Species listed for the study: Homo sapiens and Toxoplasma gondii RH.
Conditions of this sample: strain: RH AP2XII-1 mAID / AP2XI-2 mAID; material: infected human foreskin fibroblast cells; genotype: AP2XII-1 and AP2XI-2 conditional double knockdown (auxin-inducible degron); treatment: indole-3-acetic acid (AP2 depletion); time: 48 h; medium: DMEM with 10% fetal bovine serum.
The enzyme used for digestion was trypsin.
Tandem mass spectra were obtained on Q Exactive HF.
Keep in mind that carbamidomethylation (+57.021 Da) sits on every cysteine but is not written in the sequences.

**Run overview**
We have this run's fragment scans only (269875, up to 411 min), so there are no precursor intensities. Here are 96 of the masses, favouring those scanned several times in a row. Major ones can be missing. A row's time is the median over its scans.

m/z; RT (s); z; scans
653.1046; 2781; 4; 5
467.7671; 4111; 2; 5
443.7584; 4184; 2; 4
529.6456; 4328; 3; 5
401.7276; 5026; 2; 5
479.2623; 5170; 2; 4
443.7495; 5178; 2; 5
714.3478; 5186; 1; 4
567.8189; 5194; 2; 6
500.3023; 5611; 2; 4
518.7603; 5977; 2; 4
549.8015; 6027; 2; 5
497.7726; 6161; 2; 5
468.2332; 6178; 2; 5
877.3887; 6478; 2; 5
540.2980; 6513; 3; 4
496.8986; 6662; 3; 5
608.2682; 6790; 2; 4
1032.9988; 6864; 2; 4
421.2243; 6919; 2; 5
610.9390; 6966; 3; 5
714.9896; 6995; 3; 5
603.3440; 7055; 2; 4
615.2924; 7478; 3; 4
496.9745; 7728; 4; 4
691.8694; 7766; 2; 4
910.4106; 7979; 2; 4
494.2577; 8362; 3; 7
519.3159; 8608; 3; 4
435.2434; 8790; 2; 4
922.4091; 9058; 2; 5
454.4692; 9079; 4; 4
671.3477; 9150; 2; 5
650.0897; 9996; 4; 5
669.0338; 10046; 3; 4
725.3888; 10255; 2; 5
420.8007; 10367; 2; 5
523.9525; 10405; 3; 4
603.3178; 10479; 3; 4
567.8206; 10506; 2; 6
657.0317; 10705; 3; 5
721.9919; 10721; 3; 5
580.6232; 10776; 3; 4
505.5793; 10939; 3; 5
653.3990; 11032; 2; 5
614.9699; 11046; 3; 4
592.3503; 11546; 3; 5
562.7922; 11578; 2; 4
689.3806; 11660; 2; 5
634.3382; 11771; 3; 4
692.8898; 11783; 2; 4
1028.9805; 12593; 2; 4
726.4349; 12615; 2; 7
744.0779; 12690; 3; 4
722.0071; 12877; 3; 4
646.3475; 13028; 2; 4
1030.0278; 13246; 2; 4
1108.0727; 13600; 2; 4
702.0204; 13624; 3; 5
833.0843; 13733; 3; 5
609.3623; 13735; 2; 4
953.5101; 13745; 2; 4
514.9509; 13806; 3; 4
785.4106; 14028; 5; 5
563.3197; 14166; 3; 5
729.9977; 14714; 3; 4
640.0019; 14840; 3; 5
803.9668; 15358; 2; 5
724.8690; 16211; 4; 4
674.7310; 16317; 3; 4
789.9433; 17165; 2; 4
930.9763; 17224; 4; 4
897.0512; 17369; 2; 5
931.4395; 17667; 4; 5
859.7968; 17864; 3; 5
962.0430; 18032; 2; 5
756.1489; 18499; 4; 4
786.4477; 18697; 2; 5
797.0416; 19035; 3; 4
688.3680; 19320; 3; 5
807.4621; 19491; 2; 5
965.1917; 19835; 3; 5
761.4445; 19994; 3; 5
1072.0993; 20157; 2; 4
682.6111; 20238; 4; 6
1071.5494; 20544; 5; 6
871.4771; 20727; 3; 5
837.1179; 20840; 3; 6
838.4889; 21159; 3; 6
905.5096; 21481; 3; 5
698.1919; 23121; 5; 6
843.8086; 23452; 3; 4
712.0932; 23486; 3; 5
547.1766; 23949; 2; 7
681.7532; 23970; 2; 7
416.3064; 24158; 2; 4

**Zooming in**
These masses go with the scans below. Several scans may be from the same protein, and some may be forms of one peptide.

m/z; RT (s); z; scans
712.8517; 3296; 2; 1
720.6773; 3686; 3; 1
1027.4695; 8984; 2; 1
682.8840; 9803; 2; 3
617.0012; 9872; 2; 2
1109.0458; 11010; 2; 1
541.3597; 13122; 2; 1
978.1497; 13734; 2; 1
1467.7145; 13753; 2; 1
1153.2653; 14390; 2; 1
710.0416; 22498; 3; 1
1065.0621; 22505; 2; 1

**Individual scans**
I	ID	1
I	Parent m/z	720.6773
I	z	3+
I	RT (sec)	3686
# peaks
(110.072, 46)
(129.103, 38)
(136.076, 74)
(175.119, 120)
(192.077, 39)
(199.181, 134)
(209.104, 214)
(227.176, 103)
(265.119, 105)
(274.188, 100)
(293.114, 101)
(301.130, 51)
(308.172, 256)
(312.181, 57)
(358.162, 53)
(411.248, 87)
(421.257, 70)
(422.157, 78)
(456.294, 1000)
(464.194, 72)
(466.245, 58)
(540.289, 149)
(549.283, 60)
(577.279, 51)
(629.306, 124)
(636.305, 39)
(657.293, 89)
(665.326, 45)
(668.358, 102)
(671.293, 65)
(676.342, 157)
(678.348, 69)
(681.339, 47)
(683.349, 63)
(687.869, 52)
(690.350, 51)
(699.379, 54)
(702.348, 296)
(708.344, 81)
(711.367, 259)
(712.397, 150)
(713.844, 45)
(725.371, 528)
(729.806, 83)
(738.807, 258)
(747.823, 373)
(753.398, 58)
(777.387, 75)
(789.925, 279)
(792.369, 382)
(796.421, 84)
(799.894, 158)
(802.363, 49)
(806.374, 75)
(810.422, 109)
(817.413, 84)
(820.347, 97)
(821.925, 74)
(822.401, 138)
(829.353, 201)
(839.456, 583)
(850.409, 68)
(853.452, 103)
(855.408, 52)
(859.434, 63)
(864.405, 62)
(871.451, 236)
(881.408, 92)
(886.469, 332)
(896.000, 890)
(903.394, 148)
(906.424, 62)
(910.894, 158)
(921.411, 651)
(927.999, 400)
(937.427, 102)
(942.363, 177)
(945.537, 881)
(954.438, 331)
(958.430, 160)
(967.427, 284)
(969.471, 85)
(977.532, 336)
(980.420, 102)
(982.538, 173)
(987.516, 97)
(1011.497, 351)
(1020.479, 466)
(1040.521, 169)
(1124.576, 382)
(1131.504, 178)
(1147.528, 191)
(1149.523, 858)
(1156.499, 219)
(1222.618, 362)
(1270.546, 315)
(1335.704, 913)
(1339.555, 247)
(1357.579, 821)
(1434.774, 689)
Explained peaks:
175.119,y1 +R
312.181,y2 +H
411.248,y3 +V
540.289,y4 +E
725.371,y6 +GQ
954.438,y8 +ND
1156.499,y10 +SD
1270.546,y11 +N
1357.579,y12 +S
747.823,y13++ +H
829.353,y14++ +Y
910.894,y15++ +Y
967.427,y16++ +L
227.176,b2 +LL
708.344,y6-NH3
1339.555,y12-H2O
820.347,y14-H2O++
958.430,y16-H2O++
802.363,b14-NH3++
199.181,a2
464.194,int(YYH)
577.279,int(LYYH)
110.072,immonium H
136.076,immonium Y
Proposed sequence: LLLYYHSNSDNDGQEVHR (confidence 99%)
Protein: Transmembrane 9 superfamily member (TGVEG_290940, A0A125YQ71, Toxoplasma gondii)

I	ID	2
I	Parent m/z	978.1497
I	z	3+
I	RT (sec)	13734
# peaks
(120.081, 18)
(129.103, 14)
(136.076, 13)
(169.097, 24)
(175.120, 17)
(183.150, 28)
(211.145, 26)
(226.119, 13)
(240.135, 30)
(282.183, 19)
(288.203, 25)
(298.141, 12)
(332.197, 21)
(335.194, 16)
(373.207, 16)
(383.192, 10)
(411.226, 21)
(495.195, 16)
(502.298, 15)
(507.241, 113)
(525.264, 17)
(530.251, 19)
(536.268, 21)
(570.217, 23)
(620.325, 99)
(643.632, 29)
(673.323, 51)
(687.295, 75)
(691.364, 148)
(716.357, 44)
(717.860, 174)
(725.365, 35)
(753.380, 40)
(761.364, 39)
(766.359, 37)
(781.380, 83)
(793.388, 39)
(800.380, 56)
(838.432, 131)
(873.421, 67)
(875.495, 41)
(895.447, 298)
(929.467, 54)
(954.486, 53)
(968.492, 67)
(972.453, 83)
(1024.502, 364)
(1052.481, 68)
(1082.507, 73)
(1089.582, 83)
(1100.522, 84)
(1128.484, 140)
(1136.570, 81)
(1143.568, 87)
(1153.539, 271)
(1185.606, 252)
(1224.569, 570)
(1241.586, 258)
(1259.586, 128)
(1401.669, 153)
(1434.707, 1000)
Explained peaks:
335.194,y3 +STK
507.241,y5 +GD
620.325,y6 +L
691.364,y7 +A
838.432,y8 +F
895.447,y9 +G
1024.502,y10 +E
1153.539,y11 +E
1224.569,y12 +A
1434.707,y14 +PL
717.860,y14++
753.380,y15++ +A
687.295,b8
800.380,b9 +L
1259.586,b14
129.103,y1-H2O
570.217,b7-H2O
1128.484,b13-H2O
169.097,int(PA)
183.150,int(LP-CO)
211.145,int(LP)
240.135,int(PAA)
282.183,int(LPA)
332.197,int(FAL)
411.226,int(PLAE)
120.081,immonium F
Proposed sequence: EAGESGGVLGDSSLPAAPLAEEGFALGDSTK (confidence 90%)
Protein: Transmembrane 9 superfamily member (TGVEG_290940, A0A125YQ71, Toxoplasma gondii)

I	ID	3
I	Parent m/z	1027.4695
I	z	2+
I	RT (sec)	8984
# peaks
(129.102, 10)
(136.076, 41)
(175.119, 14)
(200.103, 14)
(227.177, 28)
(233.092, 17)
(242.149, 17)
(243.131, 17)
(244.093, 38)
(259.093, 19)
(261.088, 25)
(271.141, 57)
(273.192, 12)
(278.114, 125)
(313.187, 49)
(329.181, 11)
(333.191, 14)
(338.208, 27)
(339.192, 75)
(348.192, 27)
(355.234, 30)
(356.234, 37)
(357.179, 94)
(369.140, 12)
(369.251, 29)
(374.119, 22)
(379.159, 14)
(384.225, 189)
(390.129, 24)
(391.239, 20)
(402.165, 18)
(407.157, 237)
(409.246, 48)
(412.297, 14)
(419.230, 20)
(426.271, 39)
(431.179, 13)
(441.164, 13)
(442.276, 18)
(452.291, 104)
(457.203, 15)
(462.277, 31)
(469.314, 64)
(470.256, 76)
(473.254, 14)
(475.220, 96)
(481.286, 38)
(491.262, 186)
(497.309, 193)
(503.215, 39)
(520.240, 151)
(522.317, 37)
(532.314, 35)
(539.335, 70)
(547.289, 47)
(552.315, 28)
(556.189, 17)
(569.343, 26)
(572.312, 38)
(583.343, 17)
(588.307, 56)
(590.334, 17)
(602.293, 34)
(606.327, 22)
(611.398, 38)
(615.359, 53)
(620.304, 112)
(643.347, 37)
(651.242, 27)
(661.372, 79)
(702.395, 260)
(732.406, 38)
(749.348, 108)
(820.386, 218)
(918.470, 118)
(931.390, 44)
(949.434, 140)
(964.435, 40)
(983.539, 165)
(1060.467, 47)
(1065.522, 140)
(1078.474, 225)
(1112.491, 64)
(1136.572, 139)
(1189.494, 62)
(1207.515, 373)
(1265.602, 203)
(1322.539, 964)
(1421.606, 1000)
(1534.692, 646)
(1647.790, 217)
Explained peaks:
333.191,y2 +WK
491.262,y4 +TG
620.304,y5 +E
749.348,y6 +E
820.386,y7 +A
949.434,y8 +E
475.220,y8++
1078.474,y9 +E
1207.515,y10 +E
1322.539,y11 +D
1421.606,y12 +V
1534.692,y13 +L
1647.790,y14 +L
278.114,b2 +YN
407.157,b3 +E
520.240,b4 +L
129.102,y1-H2O
473.254,y4-H2O
602.293,y5-H2O
1060.467,y9-H2O
1189.494,y10-H2O
261.088,b2-NH3
390.129,b3-NH3
503.215,b4-NH3
379.159,a3
227.177,int(LL)
244.093,int(NE)
259.093,int(EE)
357.179,int(NEL)
374.119,int(DEE)
431.179,int(AEET)
136.076,immonium Y
Proposed sequence: YNELLVDEEEAEETGWK (confidence 99%)
Protein: Transmembrane 9 superfamily member (TGVEG_290940, A0A125YQ71, Toxoplasma gondii)

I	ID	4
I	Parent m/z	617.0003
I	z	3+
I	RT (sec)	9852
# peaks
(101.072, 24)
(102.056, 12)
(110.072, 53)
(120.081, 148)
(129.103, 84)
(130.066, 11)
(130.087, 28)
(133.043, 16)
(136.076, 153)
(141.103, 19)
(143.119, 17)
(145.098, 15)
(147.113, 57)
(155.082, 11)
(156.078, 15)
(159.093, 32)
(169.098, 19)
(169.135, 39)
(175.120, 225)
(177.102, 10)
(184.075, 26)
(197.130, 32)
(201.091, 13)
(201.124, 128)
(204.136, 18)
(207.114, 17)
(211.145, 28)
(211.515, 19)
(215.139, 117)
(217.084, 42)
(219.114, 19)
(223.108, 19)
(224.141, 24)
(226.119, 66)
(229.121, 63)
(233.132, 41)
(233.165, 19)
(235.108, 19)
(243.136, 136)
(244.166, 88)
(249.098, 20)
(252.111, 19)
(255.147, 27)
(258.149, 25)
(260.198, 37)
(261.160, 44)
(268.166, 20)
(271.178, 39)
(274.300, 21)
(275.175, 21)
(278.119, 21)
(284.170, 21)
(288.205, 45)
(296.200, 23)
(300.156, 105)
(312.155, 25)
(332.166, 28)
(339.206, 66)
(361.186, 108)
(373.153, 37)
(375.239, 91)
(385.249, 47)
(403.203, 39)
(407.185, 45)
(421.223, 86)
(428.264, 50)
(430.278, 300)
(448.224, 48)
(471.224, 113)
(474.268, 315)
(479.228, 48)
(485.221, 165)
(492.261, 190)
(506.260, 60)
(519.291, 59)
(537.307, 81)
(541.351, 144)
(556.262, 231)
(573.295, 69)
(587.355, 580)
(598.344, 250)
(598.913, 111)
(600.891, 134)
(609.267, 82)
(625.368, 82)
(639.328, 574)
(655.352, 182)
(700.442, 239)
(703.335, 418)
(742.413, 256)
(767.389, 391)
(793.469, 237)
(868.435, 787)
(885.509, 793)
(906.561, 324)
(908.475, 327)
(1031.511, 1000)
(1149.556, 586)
Explained peaks:
175.120,y1 +R
361.186,y3 +AD
474.268,y4 +L
587.355,y5 +L
700.442,y6 +I
885.509,y8 +GQ
868.435,y15++
243.136,b2 +IE
1149.556,b10
229.121,y4-NH3++
215.139,a2
300.156,int(LAD)
101.072,immonium Q
102.056,immonium E
110.072,immonium H
Proposed sequence: IEVEEHNLGQILLADR (confidence 99%)
Protein: Transmembrane 9 superfamily member (TGVEG_290940, A0A125YQ71, Toxoplasma gondii)

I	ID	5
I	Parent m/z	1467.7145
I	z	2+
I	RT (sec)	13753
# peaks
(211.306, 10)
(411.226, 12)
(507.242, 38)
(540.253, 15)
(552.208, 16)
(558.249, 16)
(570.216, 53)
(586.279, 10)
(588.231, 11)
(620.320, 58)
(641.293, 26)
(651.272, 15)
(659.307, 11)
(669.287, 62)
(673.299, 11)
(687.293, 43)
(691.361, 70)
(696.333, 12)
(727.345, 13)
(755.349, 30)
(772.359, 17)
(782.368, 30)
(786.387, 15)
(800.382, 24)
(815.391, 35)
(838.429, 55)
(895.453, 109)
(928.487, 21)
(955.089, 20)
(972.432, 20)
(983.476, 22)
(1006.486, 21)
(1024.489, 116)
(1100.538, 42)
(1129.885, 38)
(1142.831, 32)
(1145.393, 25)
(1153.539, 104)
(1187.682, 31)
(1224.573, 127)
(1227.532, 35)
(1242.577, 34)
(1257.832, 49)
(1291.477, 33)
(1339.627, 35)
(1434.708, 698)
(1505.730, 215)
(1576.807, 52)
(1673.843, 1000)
Explained peaks:
507.242,y5
620.320,y6 +L
691.361,y7 +A
838.429,y8 +F
895.453,y9 +G
1024.489,y10 +E
1153.539,y11 +E
1224.573,y12 +A
1434.708,y14 +PL
1505.730,y15 +A
1576.807,y16 +A
1673.843,y17 +P
588.231,b7
687.293,b8 +V
800.382,b9 +L
972.432,b11 +GD
1006.486,y10-H2O
928.487,y19-H2O++
570.216,b7-H2O
669.287,b8-H2O
782.368,b9-H2O
411.226,int(PLAE)
Proposed sequence: EAGESGGVLGDSSLPAAPLAEEGFALGDSTK as its M+2 isotope (confidence 99%)
Protein: Transmembrane 9 superfamily member (TGVEG_290940, A0A125YQ71, Toxoplasma gondii)

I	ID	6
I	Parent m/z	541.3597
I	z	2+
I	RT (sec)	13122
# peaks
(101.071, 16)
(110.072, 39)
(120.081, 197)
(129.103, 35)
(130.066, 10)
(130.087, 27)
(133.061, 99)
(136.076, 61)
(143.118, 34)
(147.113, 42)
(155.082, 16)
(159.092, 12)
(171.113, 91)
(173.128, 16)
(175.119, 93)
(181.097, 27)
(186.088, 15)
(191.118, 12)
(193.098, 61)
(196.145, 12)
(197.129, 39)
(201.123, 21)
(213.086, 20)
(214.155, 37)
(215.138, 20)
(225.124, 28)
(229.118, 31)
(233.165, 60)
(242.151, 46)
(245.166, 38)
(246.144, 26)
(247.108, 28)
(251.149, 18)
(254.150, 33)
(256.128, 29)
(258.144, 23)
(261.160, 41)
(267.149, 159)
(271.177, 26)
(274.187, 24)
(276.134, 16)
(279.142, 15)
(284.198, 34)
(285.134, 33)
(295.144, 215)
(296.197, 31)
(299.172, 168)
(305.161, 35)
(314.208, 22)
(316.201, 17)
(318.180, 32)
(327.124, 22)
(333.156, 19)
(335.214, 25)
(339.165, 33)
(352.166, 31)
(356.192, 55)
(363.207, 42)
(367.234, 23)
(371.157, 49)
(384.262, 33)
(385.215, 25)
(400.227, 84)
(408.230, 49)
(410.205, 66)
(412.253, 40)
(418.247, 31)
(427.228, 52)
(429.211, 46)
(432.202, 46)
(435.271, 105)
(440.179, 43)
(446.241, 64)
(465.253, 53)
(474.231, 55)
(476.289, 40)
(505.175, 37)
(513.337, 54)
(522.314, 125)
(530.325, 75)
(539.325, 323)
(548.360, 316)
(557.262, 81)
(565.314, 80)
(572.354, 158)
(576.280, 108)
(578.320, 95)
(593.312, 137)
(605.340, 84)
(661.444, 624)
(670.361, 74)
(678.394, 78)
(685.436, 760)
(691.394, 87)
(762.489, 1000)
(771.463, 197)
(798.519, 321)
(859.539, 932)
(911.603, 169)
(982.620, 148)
Explained peaks:
175.119,y1 +R
274.187,y2 +V
572.354,y5 +ANL
685.436,y6 +L
798.519,y7 +I
911.603,y8 +L
171.113,b2 +VA
284.198,b3 +L
143.118,a2
Proposed sequence: VALILANLVR (confidence 99%)
Protein: Elongation factor Ts, mitochondrial (TGVEG_307610, A0A125YQE9, Toxoplasma gondii)
Likely co-fragmented peptide: GYPTLLLFR, charge 2, m/z 540.32; its peaks: y3 435.271, y4 548.360, y5 661.444, y6 762.489, y7 859.539

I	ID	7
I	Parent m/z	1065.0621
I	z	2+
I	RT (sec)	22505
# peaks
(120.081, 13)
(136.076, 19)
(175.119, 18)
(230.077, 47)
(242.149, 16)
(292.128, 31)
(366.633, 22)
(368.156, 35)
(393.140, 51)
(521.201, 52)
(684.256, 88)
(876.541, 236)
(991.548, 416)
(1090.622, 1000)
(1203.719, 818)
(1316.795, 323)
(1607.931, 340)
Explained peaks:
175.119,y1 +R
876.541,y7
991.548,y8 +D
1090.622,y9 +V
1203.719,y10 +I
1316.795,y11 +L
1607.931,y13 +YQ
230.077,b2 +DN
393.140,b3 +Y
521.201,b4 +Q
684.256,b5 +Y
242.149,int(QL)
292.128,int(YQ)
136.076,immonium Y
Proposed sequence: DNYQYQLIVDQLYALLR as its M+1 isotope (confidence 99%)
Protein: Transmembrane 9 superfamily member (TGVEG_290940, A0A125YQ71, Toxoplasma gondii)

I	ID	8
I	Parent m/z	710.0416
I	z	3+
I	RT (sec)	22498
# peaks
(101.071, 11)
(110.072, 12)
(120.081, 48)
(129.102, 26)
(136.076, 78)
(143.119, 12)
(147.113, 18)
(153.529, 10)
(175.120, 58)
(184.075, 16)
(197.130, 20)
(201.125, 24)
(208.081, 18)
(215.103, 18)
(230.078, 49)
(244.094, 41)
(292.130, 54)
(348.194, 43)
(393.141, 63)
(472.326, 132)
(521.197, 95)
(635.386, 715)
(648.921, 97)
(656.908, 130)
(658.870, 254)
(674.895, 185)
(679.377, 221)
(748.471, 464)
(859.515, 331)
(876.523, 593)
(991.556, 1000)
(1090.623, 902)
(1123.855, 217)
Explained peaks:
175.120,y1 +R
472.326,y4 +ALL
635.386,y5 +Y
748.471,y6 +L
876.523,y7 +Q
991.556,y8 +D
1090.623,y9 +V
230.078,b2 +DN
393.141,b3 +Y
521.197,b4 +Q
215.103,int(VD)
244.094,int(DQ)
292.130,int(YQ)
348.194,int(LYA)
101.071,immonium Q
136.076,immonium Y
Proposed sequence: DNYQYQLIVDQLYALLR (confidence 99%)
Protein: Transmembrane 9 superfamily member (TGVEG_290940, A0A125YQ71, Toxoplasma gondii)

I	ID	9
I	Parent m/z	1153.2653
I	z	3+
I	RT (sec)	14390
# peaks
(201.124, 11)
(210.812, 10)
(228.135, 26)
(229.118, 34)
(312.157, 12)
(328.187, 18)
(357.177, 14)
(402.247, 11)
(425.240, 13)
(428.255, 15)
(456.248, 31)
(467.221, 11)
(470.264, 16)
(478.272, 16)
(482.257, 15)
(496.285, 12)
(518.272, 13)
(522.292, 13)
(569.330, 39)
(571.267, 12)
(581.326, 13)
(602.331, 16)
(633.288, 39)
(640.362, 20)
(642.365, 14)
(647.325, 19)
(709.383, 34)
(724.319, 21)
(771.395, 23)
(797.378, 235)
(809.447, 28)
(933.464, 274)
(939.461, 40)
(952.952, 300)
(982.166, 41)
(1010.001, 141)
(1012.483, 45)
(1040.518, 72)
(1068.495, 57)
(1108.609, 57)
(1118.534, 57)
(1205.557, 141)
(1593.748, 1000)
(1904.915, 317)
Explained peaks:
933.464,y7
1118.534,y9 +NA
1593.748,y13
797.378,y13++
1904.915,y16 +PVD
952.952,y16++
229.118,b2 +VE
328.187,b3 +V
456.248,b4 +Q
569.330,b5 +I
640.362,b6 +A
709.383,b7-H2O
201.124,a2
228.135,int(VQ)
312.157,int(PVD)
357.177,int(EVQ)
425.240,int(LPVD)
470.264,int(EVQI)
Proposed sequence: VEVQIASLQSVQGVLPVDPYQSNAPFCRPEK as its M+2 isotope (confidence 90%)
Protein: Transmembrane 9 superfamily member (TGVEG_290940, A0A125YQ71, Toxoplasma gondii)

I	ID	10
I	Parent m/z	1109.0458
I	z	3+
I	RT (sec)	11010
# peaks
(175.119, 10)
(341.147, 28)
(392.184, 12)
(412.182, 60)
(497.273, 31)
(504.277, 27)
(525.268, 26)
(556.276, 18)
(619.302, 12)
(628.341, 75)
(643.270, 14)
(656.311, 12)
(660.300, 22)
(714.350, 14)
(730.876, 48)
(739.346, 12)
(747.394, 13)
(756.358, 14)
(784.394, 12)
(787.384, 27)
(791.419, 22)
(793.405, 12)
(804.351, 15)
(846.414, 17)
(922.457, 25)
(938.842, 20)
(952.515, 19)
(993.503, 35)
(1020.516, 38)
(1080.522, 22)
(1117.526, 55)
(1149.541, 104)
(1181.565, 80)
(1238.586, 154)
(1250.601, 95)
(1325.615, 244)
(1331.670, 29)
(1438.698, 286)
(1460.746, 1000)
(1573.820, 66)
Explained peaks: none made
Proposed sequence: not identified

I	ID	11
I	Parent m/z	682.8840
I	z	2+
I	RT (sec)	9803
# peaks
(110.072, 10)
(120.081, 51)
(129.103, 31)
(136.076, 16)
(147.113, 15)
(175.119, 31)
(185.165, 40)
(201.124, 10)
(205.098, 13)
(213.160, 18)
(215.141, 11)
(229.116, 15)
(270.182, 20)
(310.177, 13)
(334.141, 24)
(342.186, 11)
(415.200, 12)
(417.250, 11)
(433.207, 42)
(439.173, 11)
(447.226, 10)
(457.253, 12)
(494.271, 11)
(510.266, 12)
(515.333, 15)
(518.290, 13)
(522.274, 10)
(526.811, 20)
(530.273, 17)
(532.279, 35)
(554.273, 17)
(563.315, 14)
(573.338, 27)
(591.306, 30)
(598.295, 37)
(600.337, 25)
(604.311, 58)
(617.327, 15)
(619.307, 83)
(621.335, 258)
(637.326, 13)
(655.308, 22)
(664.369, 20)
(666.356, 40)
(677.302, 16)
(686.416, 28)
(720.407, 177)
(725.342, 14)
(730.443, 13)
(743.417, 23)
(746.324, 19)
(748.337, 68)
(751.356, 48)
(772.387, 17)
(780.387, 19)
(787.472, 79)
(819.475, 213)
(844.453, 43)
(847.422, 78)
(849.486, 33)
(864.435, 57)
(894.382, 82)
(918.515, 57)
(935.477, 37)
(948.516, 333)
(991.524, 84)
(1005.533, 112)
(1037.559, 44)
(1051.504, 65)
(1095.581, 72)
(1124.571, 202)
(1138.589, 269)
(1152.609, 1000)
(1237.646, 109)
Explained peaks:
175.119,y1 +R
621.335,y5
720.407,y6 +V
819.475,y7 +V
948.516,y8 +E
1095.581,y9 +F
1152.609,y10 +G
213.160,b2 +IV
270.182,b3 +G
417.250,b4 +F
604.311,y5-NH3
185.165,a2
205.098,int(GF)
334.141,int(GFE)
433.207,int(VGFE)
447.226,int(VPYS)
120.081,immonium F
136.076,immonium Y
Proposed sequence: IVGFEVVPYSVR (confidence 99%)
Protein: Transmembrane 9 superfamily member (TGVEG_290940, A0A125YQ71, Toxoplasma gondii)

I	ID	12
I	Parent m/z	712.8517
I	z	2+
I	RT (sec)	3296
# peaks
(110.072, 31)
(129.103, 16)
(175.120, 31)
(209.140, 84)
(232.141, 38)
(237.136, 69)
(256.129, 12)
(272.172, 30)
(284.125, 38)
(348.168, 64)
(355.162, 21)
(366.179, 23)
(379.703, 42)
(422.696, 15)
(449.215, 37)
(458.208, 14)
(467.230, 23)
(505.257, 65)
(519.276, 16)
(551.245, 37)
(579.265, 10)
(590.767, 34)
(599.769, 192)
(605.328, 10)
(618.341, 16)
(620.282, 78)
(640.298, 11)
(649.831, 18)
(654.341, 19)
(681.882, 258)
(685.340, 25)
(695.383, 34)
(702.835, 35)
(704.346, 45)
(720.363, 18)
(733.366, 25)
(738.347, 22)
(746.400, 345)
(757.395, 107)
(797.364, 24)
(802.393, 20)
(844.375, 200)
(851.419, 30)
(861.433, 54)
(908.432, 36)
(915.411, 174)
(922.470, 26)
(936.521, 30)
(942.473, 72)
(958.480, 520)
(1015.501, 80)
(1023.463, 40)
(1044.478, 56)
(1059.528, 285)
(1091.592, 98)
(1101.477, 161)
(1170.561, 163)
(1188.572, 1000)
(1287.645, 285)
Explained peaks:
175.120,y1 +R
519.276,y4 +LCA
618.341,y5 +V
746.400,y7 +GA
861.433,y8 +D
958.480,y9 +P
1059.528,y10 +T
1188.572,y11 +E
1287.645,y12 +V
237.136,b2 +HV
366.179,b3 +E
467.230,b4 +T
1170.561,y11-H2O
348.168,b3-H2O
449.215,b4-H2O
209.140,a2
704.346,p-NH3++
110.072,immonium H
Proposed sequence: HVETPDGAVLCAR (confidence 99%)
Protein: Transmembrane 9 superfamily member (TGVEG_290940, A0A125YQ71, Toxoplasma gondii)

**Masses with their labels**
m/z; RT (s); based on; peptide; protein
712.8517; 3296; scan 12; HVETPDGAVLCAR; Transmembrane 9 superfamily member (A0A125YQ71)
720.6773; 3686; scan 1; LLLYYHSNSDNDGQEVHR; Transmembrane 9 superfamily member (A0A125YQ71)
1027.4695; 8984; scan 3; YNELLVDEEEAEETGWK; Transmembrane 9 superfamily member (A0A125YQ71)
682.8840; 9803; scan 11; IVGFEVVPYSVR; Transmembrane 9 superfamily member (A0A125YQ71)
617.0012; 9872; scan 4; IEVEEHNLGQILLADR; Transmembrane 9 superfamily member (A0A125YQ71)
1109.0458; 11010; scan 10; unassigned; -
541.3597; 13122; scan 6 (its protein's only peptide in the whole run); VALILANLVR; Elongation factor Ts, mitochondrial (A0A125YQE9) (rests on one peptide)
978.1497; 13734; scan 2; EAGESGGVLGDSSLPAAPLAEEGFALGDSTK; Transmembrane 9 superfamily member (A0A125YQ71)
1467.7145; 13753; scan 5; EAGESGGVLGDSSLPAAPLAEEGFALGDSTK as its M+2 isotope; Transmembrane 9 superfamily member (A0A125YQ71)
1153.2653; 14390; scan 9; VEVQIASLQSVQGVLPVDPYQSNAPFCRPEK as its M+2 isotope; Transmembrane 9 superfamily member (A0A125YQ71)
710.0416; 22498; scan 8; DNYQYQLIVDQLYALLR; Transmembrane 9 superfamily member (A0A125YQ71)
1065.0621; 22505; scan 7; DNYQYQLIVDQLYALLR as its M+1 isotope; Transmembrane 9 superfamily member (A0A125YQ71)

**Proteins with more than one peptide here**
- Scans 1, 2, 3, 4, 5, 7, 8, 9, 11 and 12: 8 peptides of Transmembrane 9 superfamily member (TGVEG_290940, A0A125YQ71, Toxoplasma gondii). These scans cover residues 51-97, 136-152, 184-257 and 324-340 of its 654 residues.